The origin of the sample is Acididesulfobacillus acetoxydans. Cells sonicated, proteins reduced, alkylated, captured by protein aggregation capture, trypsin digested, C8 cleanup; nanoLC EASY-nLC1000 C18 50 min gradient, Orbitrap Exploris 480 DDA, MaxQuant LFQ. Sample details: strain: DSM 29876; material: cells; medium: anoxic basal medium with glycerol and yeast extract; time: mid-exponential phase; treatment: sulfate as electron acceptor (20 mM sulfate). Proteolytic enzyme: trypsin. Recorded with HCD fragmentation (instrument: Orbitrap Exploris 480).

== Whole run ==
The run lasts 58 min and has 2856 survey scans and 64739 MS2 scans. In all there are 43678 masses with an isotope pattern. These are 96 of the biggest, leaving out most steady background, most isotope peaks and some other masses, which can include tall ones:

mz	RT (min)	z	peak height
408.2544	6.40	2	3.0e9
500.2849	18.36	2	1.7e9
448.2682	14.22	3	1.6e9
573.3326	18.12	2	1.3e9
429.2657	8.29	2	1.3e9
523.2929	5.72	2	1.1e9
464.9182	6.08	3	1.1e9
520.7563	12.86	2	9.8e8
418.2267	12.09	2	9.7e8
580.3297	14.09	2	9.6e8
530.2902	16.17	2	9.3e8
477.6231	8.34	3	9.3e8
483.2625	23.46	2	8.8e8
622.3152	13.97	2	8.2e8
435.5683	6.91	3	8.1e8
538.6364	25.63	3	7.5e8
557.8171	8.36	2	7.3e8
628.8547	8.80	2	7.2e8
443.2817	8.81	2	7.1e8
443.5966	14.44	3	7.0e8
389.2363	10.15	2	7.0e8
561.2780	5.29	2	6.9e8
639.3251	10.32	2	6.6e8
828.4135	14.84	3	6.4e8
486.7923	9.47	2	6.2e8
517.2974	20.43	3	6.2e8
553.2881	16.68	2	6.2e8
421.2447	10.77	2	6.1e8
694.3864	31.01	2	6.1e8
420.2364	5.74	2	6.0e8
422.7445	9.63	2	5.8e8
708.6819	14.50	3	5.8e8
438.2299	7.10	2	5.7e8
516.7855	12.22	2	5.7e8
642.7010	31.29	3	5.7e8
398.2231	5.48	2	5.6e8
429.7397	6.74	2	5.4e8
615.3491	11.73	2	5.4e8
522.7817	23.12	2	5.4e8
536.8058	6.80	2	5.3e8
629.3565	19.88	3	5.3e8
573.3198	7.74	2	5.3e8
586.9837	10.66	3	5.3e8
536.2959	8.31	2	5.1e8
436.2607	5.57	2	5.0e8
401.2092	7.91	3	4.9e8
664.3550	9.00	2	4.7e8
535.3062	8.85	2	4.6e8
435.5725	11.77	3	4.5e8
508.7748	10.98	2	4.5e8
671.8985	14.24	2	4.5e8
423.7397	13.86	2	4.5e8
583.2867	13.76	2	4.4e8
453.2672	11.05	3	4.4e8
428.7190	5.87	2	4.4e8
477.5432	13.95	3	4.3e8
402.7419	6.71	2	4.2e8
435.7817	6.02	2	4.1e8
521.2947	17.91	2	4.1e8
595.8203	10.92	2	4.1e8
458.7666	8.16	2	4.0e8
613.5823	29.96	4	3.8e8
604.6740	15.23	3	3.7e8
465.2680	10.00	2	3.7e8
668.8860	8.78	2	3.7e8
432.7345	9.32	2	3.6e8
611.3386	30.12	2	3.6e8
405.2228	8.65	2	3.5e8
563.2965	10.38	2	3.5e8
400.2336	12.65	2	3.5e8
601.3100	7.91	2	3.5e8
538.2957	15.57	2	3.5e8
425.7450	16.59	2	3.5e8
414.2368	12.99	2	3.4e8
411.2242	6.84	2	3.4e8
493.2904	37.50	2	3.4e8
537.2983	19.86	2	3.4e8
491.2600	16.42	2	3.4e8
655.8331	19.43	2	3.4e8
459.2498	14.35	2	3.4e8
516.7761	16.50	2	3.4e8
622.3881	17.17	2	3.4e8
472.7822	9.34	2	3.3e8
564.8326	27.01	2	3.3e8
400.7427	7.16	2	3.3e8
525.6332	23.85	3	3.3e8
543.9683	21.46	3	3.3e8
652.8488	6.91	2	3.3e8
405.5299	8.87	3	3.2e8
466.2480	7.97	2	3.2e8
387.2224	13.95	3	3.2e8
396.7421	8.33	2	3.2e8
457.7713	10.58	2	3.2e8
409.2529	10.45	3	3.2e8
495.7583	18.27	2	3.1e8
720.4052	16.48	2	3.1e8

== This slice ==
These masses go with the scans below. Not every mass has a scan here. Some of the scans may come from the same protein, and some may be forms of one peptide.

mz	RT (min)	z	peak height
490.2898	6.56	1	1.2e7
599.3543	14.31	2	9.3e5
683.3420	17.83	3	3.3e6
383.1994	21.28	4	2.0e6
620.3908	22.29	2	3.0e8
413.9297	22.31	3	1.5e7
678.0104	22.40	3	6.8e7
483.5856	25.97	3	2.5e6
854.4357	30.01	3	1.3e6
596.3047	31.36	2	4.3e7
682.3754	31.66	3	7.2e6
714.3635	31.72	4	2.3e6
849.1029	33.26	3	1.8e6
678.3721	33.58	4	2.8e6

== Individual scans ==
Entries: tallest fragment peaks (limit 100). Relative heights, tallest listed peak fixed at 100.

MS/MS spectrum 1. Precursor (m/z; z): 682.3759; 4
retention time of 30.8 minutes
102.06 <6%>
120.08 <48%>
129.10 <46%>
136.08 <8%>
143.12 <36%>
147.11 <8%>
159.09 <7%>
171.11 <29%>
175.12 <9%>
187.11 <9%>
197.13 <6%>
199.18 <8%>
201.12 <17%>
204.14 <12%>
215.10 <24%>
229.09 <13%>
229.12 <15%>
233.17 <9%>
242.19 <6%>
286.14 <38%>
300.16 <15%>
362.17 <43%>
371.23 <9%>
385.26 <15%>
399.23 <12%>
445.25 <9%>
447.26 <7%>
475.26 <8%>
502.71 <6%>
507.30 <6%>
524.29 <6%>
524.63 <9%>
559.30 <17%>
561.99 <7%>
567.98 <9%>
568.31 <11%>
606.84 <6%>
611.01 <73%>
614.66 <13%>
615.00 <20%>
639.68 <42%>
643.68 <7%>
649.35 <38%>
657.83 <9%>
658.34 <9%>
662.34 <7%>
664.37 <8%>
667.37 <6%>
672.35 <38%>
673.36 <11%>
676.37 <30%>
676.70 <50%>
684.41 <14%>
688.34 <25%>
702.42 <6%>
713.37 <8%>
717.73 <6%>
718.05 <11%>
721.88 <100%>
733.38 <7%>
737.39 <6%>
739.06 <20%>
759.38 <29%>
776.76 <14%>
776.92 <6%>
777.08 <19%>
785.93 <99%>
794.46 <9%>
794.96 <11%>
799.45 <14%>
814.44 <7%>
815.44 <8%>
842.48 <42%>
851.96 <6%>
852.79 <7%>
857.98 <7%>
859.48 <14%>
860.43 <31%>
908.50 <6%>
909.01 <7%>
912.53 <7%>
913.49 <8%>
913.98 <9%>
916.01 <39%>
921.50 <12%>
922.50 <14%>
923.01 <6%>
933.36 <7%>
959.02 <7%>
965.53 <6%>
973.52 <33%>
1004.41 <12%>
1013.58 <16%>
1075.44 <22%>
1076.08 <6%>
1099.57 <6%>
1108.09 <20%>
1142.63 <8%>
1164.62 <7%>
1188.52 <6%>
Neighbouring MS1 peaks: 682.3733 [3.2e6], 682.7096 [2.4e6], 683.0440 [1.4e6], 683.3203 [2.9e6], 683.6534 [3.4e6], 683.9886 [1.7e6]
Assignments: [(175.12, "y1 +R"), (385.26, "y3 +PI"), (684.41, "y6 +NGK"), (799.45, "y7 +D"), (912.53, "y8 +L"), (1013.58, "y9 +T"), (507.30, "y9^2"), (1142.63, "y10 +E"), (737.39, "y13^2 +AM(ox)I"), (857.98, "y15^2 +KL"), (922.50, "y16^2 +E"), (1108.09, "y20^2"), (739.06, "y20^3"), (1164.62, "y21^2 +I"), (814.44, "y22^3 +L"), (852.79, "y23^3 +D"), (171.11, "b2 +VA"), (286.14, "b3 +D"), (399.23, "b4 +L"), (913.49, "y16-H2O^2"), (913.98, "y16-NH3^2"), (1076.08, "y20-CH4SO^2"), (1099.57, "y20-NH3^2"), (143.12, "a2"), (371.23, "a4"), (102.06, "E immonium")]
Possible sequences:
  VADLIDANAEKLAM(ox)IETLDNGKPIR | 0.90
Protein: Aldehyde dehydrogenase B (DEACI_0771, A0A8S0WW96)

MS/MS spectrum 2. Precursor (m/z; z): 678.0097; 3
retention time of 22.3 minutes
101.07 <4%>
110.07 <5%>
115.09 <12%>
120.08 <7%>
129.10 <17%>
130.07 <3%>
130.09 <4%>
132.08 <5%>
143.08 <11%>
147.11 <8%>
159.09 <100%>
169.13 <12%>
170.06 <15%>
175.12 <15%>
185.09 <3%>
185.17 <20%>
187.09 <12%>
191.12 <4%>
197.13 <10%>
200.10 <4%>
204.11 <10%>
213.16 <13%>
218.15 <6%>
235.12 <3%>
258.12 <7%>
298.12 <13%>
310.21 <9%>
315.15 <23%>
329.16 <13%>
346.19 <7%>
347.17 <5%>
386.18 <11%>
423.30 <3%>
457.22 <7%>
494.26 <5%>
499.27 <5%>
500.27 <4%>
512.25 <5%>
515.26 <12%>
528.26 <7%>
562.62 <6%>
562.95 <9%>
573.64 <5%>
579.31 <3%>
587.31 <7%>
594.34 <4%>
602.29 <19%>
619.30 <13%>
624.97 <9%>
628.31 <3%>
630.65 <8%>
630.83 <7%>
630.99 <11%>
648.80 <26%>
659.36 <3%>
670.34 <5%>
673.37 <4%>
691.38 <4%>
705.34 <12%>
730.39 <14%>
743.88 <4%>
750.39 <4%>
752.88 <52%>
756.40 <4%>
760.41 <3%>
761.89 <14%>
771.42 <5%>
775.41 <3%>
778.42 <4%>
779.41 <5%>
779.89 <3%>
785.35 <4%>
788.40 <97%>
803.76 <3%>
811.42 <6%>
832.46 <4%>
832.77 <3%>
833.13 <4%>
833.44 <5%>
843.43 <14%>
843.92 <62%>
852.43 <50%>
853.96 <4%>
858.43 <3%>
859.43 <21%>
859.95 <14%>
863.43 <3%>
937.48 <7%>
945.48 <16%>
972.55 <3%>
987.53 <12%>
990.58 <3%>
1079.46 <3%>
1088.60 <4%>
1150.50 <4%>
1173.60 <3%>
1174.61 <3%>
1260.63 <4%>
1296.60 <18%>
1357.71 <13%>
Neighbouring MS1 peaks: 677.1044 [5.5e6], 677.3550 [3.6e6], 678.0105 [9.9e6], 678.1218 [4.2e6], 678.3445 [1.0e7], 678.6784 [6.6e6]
Assignments: [(175.12, "y1 +R"), (515.26, "y4 +PQD"), (602.29, "y5 +S"), (730.39, "y6 +K"), (859.43, "y7 +E"), (987.53, "y8 +K"), (494.26, "y8^2"), (1260.63, "y10 +SW"), (630.83, "y10^2"), (1357.71, "y11 +P"), (752.88, "y12^2 +F"), (788.40, "y13^2 +A"), (852.43, "y14^2 +Q"), (945.48, "y15^2 +W"), (630.65, "y15^3"), (143.08, "b2 +AA"), (329.16, "b3 +W"), (457.22, "b4 +Q"), (528.26, "b5 +A"), (1173.60, "b10"), (587.31, "b10^2"), (670.34, "y11-H2O^2"), (743.88, "y12-H2O^2"), (779.89, "y13-NH3^2"), (843.43, "y14-H2O^2"), (843.92, "y14-NH3^2"), (750.39, "b13-H2O^2"), (863.43, "b15-NH3^2"), (115.09, "a2"), (500.27, "a5"), (185.09, "internal PS"), (200.10, "internal QA"), (258.12, "internal AW"), (315.15, "internal WQ"), (347.17, "internal QAF"), (386.18, "internal AWQ"), (499.27, "internal PSWK"), (628.31, "internal PSWKE"), (756.40, "internal PSWKEK"), (101.07, "Q immonium"), (120.08, "F immonium"), (159.09, "W immonium"), (630.99, "y15^3 iso1")]
Possible sequences:
  AAWQAFPSWKEKSPQDR | 0.99
Protein: Aldehyde dehydrogenase B (DEACI_0771, A0A8S0WW96)

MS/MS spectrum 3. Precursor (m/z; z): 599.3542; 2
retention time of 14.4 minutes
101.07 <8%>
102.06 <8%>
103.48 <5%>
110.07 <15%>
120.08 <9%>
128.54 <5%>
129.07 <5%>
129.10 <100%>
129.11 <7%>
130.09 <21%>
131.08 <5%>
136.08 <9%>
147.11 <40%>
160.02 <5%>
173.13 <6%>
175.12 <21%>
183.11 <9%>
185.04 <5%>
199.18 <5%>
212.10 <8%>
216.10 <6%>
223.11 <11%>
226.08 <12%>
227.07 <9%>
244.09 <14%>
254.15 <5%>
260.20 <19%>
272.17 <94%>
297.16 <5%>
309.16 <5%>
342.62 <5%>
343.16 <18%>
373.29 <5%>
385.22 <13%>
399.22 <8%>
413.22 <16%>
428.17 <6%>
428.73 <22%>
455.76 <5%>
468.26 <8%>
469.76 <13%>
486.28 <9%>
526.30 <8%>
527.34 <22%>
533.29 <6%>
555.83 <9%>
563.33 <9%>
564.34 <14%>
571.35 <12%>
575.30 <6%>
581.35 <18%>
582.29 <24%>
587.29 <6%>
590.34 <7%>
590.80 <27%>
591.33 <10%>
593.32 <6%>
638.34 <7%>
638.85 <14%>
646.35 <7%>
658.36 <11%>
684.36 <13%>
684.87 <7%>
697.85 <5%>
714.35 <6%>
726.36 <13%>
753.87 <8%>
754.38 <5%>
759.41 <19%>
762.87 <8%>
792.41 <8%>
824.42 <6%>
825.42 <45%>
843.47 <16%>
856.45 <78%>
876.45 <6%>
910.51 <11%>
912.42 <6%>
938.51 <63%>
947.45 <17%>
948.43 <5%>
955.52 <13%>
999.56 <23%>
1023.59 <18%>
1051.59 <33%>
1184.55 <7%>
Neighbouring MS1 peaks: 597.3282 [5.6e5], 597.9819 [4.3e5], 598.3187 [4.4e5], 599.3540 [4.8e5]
Assignments: [(147.11, "y1 +K"), (260.20, "y2 +L"), (373.29, "y3 +L"), (555.83, "y10^2"), (428.17, "b4"), (726.36, "b7 +RAA"), (825.42, "b8 +V"), (413.22, "b8^2"), (938.51, "b9 +L"), (469.76, "b9^2"), (1051.59, "b10 +L"), (526.30, "b10^2"), (129.10, "y1-H2O"), (130.09, "y1-NH3"), (910.51, "a9"), (590.34, "p-H2O^2"), (101.07, "Q immonium"), (129.11, "R immonium")]
Possible sequences:
  SPQDRAAVLLK | 0.85
  something else | 0.15
Protein: Aldehyde dehydrogenase B (DEACI_0771, A0A8S0WW96)

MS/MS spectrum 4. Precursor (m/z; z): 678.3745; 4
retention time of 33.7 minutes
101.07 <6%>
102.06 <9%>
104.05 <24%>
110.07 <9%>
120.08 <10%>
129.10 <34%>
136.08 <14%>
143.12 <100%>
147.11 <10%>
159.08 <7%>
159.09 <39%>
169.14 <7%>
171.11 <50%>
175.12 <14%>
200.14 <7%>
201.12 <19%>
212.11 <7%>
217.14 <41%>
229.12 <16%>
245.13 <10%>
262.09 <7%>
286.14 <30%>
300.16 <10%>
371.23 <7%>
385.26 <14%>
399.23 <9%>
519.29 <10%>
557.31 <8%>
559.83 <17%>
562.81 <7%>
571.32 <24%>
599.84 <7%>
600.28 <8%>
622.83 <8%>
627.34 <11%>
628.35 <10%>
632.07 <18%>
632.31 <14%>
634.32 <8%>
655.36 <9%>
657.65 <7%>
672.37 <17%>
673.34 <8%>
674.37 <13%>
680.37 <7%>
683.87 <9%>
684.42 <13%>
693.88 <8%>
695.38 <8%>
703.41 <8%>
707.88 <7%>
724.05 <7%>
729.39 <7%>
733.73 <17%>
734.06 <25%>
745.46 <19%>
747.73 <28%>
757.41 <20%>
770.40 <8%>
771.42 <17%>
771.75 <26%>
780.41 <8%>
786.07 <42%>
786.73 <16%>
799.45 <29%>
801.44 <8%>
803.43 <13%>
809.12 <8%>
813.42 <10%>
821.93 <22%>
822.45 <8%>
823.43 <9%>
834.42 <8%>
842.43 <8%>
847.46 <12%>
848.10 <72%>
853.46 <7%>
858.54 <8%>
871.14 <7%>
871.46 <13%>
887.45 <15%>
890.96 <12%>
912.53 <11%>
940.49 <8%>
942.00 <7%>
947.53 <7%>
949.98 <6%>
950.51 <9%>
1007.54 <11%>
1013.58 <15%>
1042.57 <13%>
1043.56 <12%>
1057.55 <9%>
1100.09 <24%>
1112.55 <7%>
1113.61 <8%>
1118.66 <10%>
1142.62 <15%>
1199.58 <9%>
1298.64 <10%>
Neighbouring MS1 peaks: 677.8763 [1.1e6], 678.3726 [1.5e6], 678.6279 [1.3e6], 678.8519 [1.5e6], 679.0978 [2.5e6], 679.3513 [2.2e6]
Compared with scan 1, this peptide measures about 16.01 Da lighter. The peaks in common include that scan's b4, y1, y3, y6, y7, y8, y9 and y10. Shifted by that mass, divided by the ion's charge: scan 1's y13^2 to 729.39, y20^2 to 1100.09, y20^3 to 733.73, y22^3 to 809.12, y23^3 to 847.46.
Assignments: [(175.12, "y1 +R"), (385.26, "y3 +PI"), (684.42, "y6 +NGK"), (799.45, "y7 +D"), (912.53, "y8 +L"), (1013.58, "y9 +T"), (1142.62, "y10 +E"), (628.35, "y11^2 +I"), (693.88, "y12^2 +M"), (729.39, "y13^2 +A"), (1042.57, "y19^2"), (695.38, "y19^3"), (1100.09, "y20^2 +D"), (733.73, "y20^3"), (771.42, "y21^3 +I"), (809.12, "y22^3 +L"), (847.46, "y23^3 +D"), (871.14, "y24^3 +A"), (171.11, "b2 +VA"), (286.14, "b3 +D"), (399.23, "b4 +L"), (627.34, "b6 +ID"), (562.81, "y10-H2O^2"), (680.37, "b7-H2O"), (890.96, "b17-H2O^2"), (947.53, "b18-H2O^2"), (143.12, "a2"), (371.23, "a4"), (300.16, "internal ADL"), (102.06, "E immonium"), (104.05, "M immonium"), (771.75, "y21^3 iso1")]
Possible sequences:
  VADLIDANAEKLAMIETLDNGKPIR | 0.99
Protein: Aldehyde dehydrogenase B (DEACI_0771, A0A8S0WW96)

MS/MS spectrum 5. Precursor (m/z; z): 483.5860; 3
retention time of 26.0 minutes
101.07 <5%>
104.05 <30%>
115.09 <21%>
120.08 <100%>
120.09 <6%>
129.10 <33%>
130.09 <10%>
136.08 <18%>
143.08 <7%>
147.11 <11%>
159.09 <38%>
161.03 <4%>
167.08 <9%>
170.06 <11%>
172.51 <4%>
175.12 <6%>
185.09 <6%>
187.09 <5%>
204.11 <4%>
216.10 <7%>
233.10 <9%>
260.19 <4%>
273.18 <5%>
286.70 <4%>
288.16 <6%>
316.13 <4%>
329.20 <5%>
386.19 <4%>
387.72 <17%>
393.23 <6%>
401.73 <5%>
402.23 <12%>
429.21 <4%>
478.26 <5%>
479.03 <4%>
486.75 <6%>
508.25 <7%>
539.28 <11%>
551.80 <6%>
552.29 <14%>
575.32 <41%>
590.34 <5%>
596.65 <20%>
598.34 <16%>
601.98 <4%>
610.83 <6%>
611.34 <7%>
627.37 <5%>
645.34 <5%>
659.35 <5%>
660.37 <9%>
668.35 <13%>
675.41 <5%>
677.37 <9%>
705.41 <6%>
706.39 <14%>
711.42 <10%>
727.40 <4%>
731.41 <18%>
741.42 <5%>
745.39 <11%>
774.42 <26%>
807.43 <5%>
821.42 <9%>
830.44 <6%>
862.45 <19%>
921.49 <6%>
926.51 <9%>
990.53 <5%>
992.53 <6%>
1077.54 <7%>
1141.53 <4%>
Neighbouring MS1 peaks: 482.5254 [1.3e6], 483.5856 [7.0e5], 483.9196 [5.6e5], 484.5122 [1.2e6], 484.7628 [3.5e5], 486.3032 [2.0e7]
Against scan 2, the neutral mass is about 583.27 Da lighter. Recurring here: that scan's b2. Moved by the same mass: that scan's y6 to 147.11 (y1 here), y10 to 677.37 (y5 here), y11 to 774.42 (y6 here).
Assignments: [(147.11, "y1 +K"), (590.34, "y4 +WKE"), (677.37, "y5 +S"), (774.42, "y6 +P"), (387.72, "y6^2"), (921.49, "y7 +F"), (992.53, "y8 +A"), (143.08, "b2 +AA"), (129.10, "y1-H2O"), (130.09, "y1-NH3"), (551.80, "y9-H2O^2"), (552.29, "y9-NH3^2"), (115.09, "a2"), (386.19, "internal AWQ"), (101.07, "Q immonium"), (120.08, "F immonium"), (159.09, "W immonium")]
Possible sequences:
  AAWQAFPSWKEK | 0.99
Protein: Aldehyde dehydrogenase B (DEACI_0771, A0A8S0WW96)
Further peaks fit a co-eluting peptide: FGVRPSTISQMADRLEK/4 at m/z 484.51, with y5 660.37, y6 731.41, y7 862.45, y9 1077.54

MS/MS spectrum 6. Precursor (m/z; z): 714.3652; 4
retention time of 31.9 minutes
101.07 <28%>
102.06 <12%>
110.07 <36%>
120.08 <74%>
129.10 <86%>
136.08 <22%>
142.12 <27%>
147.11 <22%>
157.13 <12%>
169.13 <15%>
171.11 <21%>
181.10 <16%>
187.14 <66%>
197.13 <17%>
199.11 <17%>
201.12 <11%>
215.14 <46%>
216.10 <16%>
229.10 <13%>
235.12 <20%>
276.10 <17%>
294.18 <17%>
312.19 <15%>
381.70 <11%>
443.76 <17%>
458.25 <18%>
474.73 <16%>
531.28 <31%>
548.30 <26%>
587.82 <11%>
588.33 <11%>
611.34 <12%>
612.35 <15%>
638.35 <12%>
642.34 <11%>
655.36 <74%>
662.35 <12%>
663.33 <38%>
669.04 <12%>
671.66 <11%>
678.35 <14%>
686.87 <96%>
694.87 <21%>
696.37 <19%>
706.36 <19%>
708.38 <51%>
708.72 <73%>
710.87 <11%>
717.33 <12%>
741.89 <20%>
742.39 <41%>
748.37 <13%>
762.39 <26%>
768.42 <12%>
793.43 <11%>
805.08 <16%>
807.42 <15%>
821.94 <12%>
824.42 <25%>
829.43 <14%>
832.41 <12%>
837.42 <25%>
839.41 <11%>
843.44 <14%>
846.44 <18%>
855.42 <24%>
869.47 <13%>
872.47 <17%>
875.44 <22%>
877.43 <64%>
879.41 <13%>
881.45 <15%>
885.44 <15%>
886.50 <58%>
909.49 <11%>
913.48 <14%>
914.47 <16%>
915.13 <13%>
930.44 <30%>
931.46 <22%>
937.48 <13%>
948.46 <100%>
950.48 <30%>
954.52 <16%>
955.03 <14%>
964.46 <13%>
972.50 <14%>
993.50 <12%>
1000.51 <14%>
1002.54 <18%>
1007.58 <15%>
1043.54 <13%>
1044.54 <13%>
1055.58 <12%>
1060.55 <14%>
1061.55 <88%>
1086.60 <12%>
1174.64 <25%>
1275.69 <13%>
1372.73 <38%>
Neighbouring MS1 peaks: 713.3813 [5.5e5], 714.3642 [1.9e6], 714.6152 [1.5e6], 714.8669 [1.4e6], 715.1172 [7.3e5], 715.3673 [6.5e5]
Assignments: [(548.30, "y4"), (663.33, "y5 +D"), (762.39, "y6 +V"), (381.70, "y6^2"), (877.43, "y7 +D"), (948.46, "y8 +A"), (474.73, "y8^2"), (1061.55, "y9 +L"), (531.28, "y9^2"), (1174.64, "y10 +I"), (587.82, "y10^2"), (1275.69, "y11 +T"), (638.35, "y11^2"), (1372.73, "y12 +P"), (686.87, "y12^2"), (458.25, "y12^3"), (824.42, "y14^2 +M(ox)Q"), (914.47, "y24^3"), (215.14, "b2 +LT"), (913.48, "b9"), (1060.55, "b10 +F"), (930.44, "y8-H2O"), (1044.54, "y9-NH3"), (678.35, "y12-NH3^2"), (741.89, "y13-H2O^2"), (742.39, "y13-NH3^2"), (197.13, "b2-H2O"), (839.41, "b8-NH3"), (1043.54, "b10-NH3"), (832.41, "b15-NH3^2"), (187.14, "a2"), (171.11, "internal GL"), (181.10, "internal PT-H2O"), (199.11, "internal PT"), (216.10, "internal TN"), (229.10, "internal NN"), (276.10, "internal M(ox)Q"), (294.18, "internal PTI-H2O"), (312.19, "internal PTI"), (611.34, "internal PTILAD"), (101.07, "Q immonium"), (120.08, "F immonium"), (588.33, "y10^2 iso1")]
Possible sequences:
  LTNNGLDKGFFM(ox)QPTILADVDNKMR | 0.99
Protein: Aldehyde dehydrogenase B (DEACI_0771, A0A8S0WW96)

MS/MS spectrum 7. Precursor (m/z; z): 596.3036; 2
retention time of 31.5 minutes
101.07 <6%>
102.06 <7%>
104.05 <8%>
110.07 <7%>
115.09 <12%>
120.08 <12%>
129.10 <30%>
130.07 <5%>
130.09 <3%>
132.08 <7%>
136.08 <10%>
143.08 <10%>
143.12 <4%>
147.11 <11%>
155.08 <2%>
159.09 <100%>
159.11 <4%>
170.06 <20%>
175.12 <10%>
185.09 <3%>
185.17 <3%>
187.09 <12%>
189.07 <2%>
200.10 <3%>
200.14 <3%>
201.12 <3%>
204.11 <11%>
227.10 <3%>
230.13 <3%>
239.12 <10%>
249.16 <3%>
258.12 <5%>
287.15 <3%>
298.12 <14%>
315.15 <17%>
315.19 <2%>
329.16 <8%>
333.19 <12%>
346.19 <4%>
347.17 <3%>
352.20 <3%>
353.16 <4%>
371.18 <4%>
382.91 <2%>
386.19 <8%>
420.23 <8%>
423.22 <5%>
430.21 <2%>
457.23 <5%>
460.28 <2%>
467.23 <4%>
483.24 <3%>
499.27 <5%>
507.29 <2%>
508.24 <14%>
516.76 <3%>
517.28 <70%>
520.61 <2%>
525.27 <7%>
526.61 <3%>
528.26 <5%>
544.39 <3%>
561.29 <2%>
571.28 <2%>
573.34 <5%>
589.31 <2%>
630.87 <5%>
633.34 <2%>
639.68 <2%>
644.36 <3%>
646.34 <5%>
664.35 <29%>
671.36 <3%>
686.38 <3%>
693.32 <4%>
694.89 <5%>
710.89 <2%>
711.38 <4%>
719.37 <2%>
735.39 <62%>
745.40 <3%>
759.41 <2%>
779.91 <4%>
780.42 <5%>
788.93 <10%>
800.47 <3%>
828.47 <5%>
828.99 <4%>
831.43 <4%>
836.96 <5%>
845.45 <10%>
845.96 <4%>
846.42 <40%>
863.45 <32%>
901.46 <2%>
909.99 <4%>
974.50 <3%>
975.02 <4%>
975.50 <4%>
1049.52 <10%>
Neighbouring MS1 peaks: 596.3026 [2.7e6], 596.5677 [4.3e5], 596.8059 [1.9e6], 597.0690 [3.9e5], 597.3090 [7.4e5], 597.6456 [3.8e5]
Compared with scan 5, the neutral mass is about 257.14 Da lighter. Recurring here: that scan's b2 and y1. Shifted by that mass: that scan's y4 to 333.19 (y2 here), y5 to 420.23 (y3 here), y6 to 517.28 (y4 here), y7 to 664.35 (y5 here), y8 to 735.39 (y6 here).
Assignments: [(147.11, "y1 +K"), (333.19, "y2 +W"), (420.23, "y3 +S"), (517.28, "y4 +P"), (664.35, "y5 +F"), (735.39, "y6 +A"), (863.45, "y7 +Q"), (1049.52, "y8 +W"), (525.27, "y8^2"), (143.08, "b2 +AA"), (329.16, "b3 +W"), (457.23, "b4 +Q"), (528.26, "b5 +A"), (129.10, "y1-H2O"), (130.09, "y1-NH3"), (499.27, "y4-H2O"), (646.34, "y5-H2O"), (846.42, "y7-NH3"), (423.22, "y7-H2O^2"), (516.76, "y8-NH3^2"), (115.09, "a2"), (185.09, "internal PS"), (200.10, "internal QA"), (230.13, "internal AW-CO"), (258.12, "internal AW"), (287.15, "internal WQ-CO"), (315.15, "internal WQ"), (347.17, "internal QAF"), (353.16, "internal PSW-H2O"), (371.18, "internal PSW"), (386.19, "internal AWQ"), (101.07, "Q immonium"), (120.08, "F immonium"), (159.09, "W immonium")]
Possible sequences:
  AAWQAFPSWK | 0.99
Protein: Aldehyde dehydrogenase B (DEACI_0771, A0A8S0WW96)

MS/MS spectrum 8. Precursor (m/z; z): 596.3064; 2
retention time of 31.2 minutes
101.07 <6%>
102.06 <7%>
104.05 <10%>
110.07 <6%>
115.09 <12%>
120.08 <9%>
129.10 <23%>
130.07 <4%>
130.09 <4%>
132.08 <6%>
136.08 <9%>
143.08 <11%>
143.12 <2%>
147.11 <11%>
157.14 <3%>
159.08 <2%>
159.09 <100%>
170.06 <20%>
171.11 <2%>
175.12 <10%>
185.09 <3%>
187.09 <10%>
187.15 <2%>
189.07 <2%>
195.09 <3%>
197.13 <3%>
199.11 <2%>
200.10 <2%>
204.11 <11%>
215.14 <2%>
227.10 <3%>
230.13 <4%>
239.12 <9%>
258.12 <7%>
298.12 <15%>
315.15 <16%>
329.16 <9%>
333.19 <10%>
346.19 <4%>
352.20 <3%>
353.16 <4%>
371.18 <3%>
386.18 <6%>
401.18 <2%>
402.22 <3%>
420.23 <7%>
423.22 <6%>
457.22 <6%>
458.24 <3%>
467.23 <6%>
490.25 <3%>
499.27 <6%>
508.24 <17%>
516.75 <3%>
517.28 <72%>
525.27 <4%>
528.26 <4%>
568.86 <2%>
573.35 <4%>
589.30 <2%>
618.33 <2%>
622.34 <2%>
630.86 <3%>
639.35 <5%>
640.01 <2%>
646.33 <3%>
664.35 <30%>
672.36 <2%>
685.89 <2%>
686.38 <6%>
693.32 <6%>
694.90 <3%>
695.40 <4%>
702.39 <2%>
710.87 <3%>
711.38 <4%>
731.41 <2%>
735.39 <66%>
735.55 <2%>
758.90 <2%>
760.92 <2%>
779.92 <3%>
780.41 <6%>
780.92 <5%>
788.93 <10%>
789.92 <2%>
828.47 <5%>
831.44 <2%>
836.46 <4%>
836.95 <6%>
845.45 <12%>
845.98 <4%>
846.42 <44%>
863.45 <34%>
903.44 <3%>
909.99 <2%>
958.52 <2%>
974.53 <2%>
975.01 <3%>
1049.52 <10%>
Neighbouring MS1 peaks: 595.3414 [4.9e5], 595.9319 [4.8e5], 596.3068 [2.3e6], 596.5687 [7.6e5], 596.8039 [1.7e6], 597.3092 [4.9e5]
Same precursor as scan 7 and at about the same time. Recurring here: scan 7's y2, y3, y4, y5, y6, y7, y8 and y8^2.
Assignments: [(147.11, "y1 +K"), (333.19, "y2 +W"), (420.23, "y3 +S"), (517.28, "y4 +P"), (664.35, "y5 +F"), (735.39, "y6 +A"), (863.45, "y7 +Q"), (1049.52, "y8 +W"), (525.27, "y8^2"), (143.08, "b2 +AA"), (329.16, "b3 +W"), (457.22, "b4 +Q"), (528.26, "b5 +A"), (129.10, "y1-H2O"), (130.09, "y1-NH3"), (402.22, "y3-H2O"), (499.27, "y4-H2O"), (646.33, "y5-H2O"), (846.42, "y7-NH3"), (423.22, "y7-H2O^2"), (516.75, "y8-NH3^2"), (115.09, "a2"), (185.09, "internal PS"), (200.10, "internal QA"), (230.13, "internal AW-CO"), (258.12, "internal AW"), (315.15, "internal WQ"), (353.16, "internal PSW-H2O"), (371.18, "internal PSW"), (386.18, "internal AWQ"), (101.07, "Q immonium"), (120.08, "F immonium"), (159.09, "W immonium")]
Possible sequences:
  AAWQAFPSWK | 0.99
Protein: Aldehyde dehydrogenase B (DEACI_0771, A0A8S0WW96)

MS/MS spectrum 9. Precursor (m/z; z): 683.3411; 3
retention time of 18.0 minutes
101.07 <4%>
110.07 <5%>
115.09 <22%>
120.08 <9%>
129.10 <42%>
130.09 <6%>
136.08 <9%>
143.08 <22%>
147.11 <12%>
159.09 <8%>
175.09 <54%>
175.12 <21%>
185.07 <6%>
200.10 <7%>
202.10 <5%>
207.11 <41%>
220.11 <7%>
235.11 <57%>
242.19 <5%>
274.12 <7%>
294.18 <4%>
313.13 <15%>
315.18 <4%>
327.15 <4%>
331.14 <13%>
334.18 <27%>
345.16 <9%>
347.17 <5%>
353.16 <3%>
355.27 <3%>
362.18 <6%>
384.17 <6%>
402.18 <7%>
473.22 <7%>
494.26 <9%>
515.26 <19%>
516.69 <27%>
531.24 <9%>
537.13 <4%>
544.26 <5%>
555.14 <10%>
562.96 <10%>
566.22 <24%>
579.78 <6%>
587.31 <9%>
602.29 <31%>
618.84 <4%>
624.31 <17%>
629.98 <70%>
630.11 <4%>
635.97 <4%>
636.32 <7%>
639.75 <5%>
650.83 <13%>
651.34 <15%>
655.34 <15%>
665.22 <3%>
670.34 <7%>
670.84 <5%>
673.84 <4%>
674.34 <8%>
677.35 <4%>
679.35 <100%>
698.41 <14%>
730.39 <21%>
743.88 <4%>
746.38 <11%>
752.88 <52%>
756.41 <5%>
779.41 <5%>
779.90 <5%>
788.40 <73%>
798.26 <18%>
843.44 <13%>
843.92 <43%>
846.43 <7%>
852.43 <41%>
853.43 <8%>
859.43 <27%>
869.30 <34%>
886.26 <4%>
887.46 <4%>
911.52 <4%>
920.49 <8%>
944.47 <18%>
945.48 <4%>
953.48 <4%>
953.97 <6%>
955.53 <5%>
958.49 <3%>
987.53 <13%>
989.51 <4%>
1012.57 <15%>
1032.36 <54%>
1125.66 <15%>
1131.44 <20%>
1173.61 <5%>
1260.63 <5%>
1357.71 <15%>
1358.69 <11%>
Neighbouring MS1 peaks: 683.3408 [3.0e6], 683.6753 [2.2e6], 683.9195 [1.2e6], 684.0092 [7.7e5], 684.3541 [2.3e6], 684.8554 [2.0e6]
Relative to scan 2, the neutral mass is about 15.99 Da heavier. The peaks in common include that scan's y7, y8, y8^2, y10, y11, y12^2, y13^2 and y14^2. Moved by the same mass, divided by the ion's charge: scan 2's b3 to 345.16, b4 to 473.22, b5 to 544.26, y15^2 to 953.48.
Assignments: [(175.12, "y1 +R"), (515.26, "y4 +PQD"), (602.29, "y5 +S"), (730.39, "y6 +K"), (859.43, "y7 +E"), (987.53, "y8 +K"), (494.26, "y8^2"), (1173.61, "y9 +W"), (587.31, "y9^2"), (1260.63, "y10 +S"), (1357.71, "y11 +P"), (679.35, "y11^2"), (752.88, "y12^2 +F"), (788.40, "y13^2 +A"), (852.43, "y14^2 +Q"), (953.48, "y15^2 +W(ox)"), (143.08, "b2 +AA"), (345.16, "b3 +W(ox)"), (473.22, "b4 +Q"), (544.26, "b5 +A"), (670.34, "y11-H2O^2"), (670.84, "y11-NH3^2"), (743.88, "y12-H2O^2"), (779.41, "y13-H2O^2"), (779.90, "y13-NH3^2"), (843.44, "y14-H2O^2"), (843.92, "y14-NH3^2"), (944.47, "y15-H2O^2"), (327.15, "b3-H2O"), (115.09, "a2"), (677.35, "p-H2O^3"), (200.10, "internal QA"), (274.12, "internal AW(ox)"), (315.18, "internal WK"), (331.14, "internal W(ox)Q"), (347.17, "internal QAF"), (402.18, "internal AW(ox)Q"), (756.41, "internal PSWKEK"), (101.07, "Q immonium"), (120.08, "F immonium"), (159.09, "W immonium"), (953.97, "y15^2 iso1")]
Possible sequences:
  AAW(ox)QAFPSWKEKSPQDR | 0.90
Protein: Aldehyde dehydrogenase B (DEACI_0771, A0A8S0WW96)

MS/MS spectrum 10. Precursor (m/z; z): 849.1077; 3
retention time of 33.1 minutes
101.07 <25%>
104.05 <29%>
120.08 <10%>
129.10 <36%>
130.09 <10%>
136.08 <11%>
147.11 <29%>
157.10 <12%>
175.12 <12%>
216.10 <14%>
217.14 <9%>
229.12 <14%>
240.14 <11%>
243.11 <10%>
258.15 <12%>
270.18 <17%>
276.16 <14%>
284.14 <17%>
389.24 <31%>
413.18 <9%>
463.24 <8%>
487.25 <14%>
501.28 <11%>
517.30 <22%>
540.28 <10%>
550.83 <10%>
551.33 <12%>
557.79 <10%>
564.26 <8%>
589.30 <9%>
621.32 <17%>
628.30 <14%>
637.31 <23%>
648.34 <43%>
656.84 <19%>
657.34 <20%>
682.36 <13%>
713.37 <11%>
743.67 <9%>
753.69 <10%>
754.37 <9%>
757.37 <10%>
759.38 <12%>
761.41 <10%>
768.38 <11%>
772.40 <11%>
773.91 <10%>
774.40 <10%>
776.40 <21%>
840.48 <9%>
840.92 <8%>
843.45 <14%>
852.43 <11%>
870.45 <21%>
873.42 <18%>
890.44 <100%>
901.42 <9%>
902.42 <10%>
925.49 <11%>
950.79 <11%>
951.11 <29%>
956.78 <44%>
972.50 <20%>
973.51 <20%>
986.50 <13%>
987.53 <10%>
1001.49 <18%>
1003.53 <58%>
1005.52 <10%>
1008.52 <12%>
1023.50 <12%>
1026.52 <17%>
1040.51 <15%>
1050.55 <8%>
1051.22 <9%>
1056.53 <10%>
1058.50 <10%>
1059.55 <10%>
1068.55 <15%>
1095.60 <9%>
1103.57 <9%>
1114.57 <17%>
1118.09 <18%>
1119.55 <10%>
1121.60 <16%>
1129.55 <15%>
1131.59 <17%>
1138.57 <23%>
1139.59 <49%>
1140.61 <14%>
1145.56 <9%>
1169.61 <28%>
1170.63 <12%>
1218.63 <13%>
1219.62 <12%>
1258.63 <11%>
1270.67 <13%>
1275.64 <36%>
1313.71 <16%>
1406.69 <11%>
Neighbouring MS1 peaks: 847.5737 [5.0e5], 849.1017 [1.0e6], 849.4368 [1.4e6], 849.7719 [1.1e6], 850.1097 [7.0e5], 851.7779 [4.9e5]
Assignments: [(147.11, "y1 +K"), (276.16, "y2 +E"), (389.24, "y3 +L"), (517.30, "y4 +Q"), (648.34, "y5 +M"), (776.40, "y6 +Q"), (890.44, "y7 +N"), (1003.53, "y8 +I"), (1131.59, "y9 +Q"), (1218.63, "y10 +S"), (1275.64, "y11 +G"), (1406.69, "y12 +M"), (1138.57, "y19^2"), (157.10, "b2 +VG"), (270.18, "b3 +L"), (682.36, "b6 +PWE"), (925.49, "b8 +KD"), (463.24, "b8^2"), (1026.52, "b9 +T"), (1270.67, "b11 +LM"), (130.09, "y1-NH3"), (258.15, "y2-H2O"), (759.38, "y6-NH3"), (873.42, "y7-NH3"), (986.50, "y8-NH3"), (1114.57, "y9-NH3"), (557.79, "y9-NH3^2"), (1258.63, "y11-NH3"), (1129.55, "y19-H2O^2"), (1008.52, "b9-H2O"), (1121.60, "b10-H2O"), (129.10, "a2"), (216.10, "internal SQ"), (243.11, "internal NQ"), (284.14, "internal PW"), (413.18, "internal PWE"), (101.07, "Q immonium"), (104.05, "M immonium")]
Possible sequences:
  VGLPWEKDTLMGSQINQMQLEK | 0.99
Protein: Aldehyde dehydrogenase B (DEACI_0771, A0A8S0WW96)

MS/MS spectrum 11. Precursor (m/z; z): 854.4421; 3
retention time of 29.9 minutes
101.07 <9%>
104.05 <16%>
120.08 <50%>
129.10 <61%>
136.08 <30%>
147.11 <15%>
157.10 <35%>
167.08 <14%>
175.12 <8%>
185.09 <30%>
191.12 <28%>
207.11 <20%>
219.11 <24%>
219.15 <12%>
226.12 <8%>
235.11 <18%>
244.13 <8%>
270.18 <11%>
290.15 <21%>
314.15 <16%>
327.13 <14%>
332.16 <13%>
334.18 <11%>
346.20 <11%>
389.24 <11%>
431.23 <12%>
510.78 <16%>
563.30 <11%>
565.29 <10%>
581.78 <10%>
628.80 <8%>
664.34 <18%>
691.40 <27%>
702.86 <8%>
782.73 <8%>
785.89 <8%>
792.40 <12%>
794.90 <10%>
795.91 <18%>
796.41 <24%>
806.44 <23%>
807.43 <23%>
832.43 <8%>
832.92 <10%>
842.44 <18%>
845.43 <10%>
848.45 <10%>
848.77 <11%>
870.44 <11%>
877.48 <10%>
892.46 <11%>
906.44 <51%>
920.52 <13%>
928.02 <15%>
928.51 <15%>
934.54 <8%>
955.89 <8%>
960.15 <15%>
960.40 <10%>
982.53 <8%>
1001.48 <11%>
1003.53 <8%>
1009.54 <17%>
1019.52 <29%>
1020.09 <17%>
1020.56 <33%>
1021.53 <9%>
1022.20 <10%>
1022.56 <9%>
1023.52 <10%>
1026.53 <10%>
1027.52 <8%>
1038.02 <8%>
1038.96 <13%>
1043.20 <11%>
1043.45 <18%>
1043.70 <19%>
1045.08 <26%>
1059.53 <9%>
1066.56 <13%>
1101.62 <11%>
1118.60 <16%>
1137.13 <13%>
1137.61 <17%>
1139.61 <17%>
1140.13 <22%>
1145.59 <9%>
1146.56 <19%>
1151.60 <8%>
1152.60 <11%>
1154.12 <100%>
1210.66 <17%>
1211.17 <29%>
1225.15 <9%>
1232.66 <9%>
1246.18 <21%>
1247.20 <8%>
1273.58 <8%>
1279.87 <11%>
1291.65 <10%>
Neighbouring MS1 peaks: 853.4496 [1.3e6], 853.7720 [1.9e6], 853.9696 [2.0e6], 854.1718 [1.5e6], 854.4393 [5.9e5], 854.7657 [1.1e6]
Compared with scan 10, this peptide measures about 16.00 Da heavier. Shared peaks include scan 10's b2, b3, b9, y1 and y3. Moved by the same mass: scan 10's y5 to 664.34, y6 to 792.40, y7 to 906.44, y8 to 1019.52, y11 to 1291.65.
Assignments: [(147.11, "y1 +K"), (389.24, "y3 +LE"), (664.34, "y5 +M(ox)Q"), (792.40, "y6 +Q"), (906.44, "y7 +N"), (1019.52, "y8 +I"), (1291.65, "y11 +GSQ"), (1146.56, "y19^2"), (157.10, "b2 +VG"), (270.18, "b3 +L"), (1026.53, "b9"), (1139.61, "b10 +L"), (842.44, "y7-CH4SO"), (565.29, "y9-H2O^2"), (129.10, "a2"), (848.77, "p-NH3^3"), (101.07, "Q immonium"), (104.05, "M immonium")]
Possible sequences:
  VGLPWEKDTLMGSQINQM(ox)QLEK | 0.90
Protein: Aldehyde dehydrogenase B (DEACI_0771, A0A8S0WW96)

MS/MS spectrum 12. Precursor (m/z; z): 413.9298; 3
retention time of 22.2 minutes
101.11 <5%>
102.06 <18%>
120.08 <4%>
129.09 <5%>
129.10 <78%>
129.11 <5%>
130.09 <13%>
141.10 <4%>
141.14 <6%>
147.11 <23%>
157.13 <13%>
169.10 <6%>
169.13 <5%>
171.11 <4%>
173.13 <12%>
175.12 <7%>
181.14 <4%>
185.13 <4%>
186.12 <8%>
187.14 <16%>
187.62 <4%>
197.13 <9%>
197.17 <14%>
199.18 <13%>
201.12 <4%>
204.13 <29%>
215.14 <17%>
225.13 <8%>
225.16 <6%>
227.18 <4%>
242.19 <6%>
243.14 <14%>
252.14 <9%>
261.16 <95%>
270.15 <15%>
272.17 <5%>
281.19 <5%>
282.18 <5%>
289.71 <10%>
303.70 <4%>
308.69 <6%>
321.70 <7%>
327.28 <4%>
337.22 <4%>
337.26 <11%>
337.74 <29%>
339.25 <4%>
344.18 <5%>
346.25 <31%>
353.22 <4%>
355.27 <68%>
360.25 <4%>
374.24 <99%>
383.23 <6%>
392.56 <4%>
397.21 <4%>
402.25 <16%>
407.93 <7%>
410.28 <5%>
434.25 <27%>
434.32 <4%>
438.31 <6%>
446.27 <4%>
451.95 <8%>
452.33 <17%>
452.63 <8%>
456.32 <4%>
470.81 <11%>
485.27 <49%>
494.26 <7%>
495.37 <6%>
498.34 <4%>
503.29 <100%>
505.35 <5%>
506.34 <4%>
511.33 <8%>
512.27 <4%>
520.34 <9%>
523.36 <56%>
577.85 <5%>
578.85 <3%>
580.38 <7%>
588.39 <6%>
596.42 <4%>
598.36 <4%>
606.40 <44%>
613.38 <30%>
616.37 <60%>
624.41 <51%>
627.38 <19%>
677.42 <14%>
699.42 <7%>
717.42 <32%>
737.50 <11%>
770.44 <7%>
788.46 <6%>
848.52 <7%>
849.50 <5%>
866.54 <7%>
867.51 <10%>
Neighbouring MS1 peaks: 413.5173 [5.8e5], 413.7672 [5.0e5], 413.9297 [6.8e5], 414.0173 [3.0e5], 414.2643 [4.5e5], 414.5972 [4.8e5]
Assignments: [(147.11, "y1 +K"), (204.13, "y2 +G"), (261.16, "y3 +G"), (374.24, "y4 +L"), (187.62, "y4^2"), (503.29, "y5 +E"), (616.37, "y6 +L"), (308.69, "y6^2"), (717.42, "y7 +T"), (788.46, "y8 +A"), (242.19, "b2 +KL"), (355.27, "b3 +I"), (452.33, "b4 +P"), (523.36, "b5 +A"), (624.41, "b6 +T"), (737.50, "b7 +L"), (866.54, "b8 +E"), (129.10, "y1-H2O"), (130.09, "y1-NH3"), (186.12, "y2-H2O"), (485.27, "y5-H2O"), (598.36, "y6-H2O"), (770.44, "y8-H2O"), (434.25, "y9-H2O^2"), (225.16, "b2-NH3"), (337.26, "b3-H2O"), (169.13, "b3-H2O^2"), (434.32, "b4-H2O"), (505.35, "b5-H2O"), (506.34, "b5-NH3"), (606.40, "b6-H2O"), (303.70, "b6-H2O^2"), (360.25, "b7-H2O^2"), (848.52, "b8-H2O"), (101.11, "a1"), (327.28, "a3"), (495.37, "a5"), (596.42, "a6"), (407.93, "p-H2O^3"), (141.10, "internal PA-CO"), (169.10, "internal PA"), (171.11, "internal LG"), (187.14, "internal TL-CO"), (197.13, "internal TL-H2O"), (199.18, "internal LI-CO"), (215.14, "internal TL"), (225.13, "internal LE-H2O"), (227.18, "internal LI"), (243.14, "internal LE"), (252.14, "internal PAT-H2O"), (270.15, "internal PAT"), (282.18, "internal IPA"), (344.18, "internal TLE"), (383.23, "internal IPAT"), (102.06, "E immonium")]
Possible sequences:
  KLIPATLELGGK | 0.99
Protein: Aldehyde dehydrogenase B (DEACI_0771, A0A8S0WW96)

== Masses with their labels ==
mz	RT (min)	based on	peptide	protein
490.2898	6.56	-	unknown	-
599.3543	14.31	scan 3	SPQDRAAVLLK	Aldehyde dehydrogenase B (A0A8S0WW96)
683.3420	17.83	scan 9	AAW(ox)QAFPSWKEKSPQDR	Aldehyde dehydrogenase B (A0A8S0WW96)
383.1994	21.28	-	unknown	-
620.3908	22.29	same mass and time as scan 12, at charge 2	KLIPATLELGGK	Aldehyde dehydrogenase B (A0A8S0WW96)
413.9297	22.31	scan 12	KLIPATLELGGK	Aldehyde dehydrogenase B (A0A8S0WW96)
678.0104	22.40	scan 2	AAWQAFPSWKEKSPQDR	Aldehyde dehydrogenase B (A0A8S0WW96)
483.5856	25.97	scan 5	AAWQAFPSWKEK	Aldehyde dehydrogenase B (A0A8S0WW96)
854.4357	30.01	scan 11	VGLPWEKDTLMGSQINQM(ox)QLEK	Aldehyde dehydrogenase B (A0A8S0WW96)
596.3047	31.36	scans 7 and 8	AAWQAFPSWK	Aldehyde dehydrogenase B (A0A8S0WW96)
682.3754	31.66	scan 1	VADLIDANAEKLAM(ox)IETLDNGKPIR	Aldehyde dehydrogenase B (A0A8S0WW96)
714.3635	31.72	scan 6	LTNNGLDKGFFM(ox)QPTILADVDNKMR	Aldehyde dehydrogenase B (A0A8S0WW96)
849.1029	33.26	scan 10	VGLPWEKDTLMGSQINQMQLEK	Aldehyde dehydrogenase B (A0A8S0WW96)
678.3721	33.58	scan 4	VADLIDANAEKLAMIETLDNGKPIR	Aldehyde dehydrogenase B (A0A8S0WW96)

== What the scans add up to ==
- Scans 1, 2, 3, 4, 5, 6, 7, 8, 9, 10, 11 and 12: 8 peptides of Aldehyde dehydrogenase B (DEACI_0771, A0A8S0WW96). These scans cover residues 54-101, 245-256, 315-336 and 358-382 of its 491 residues.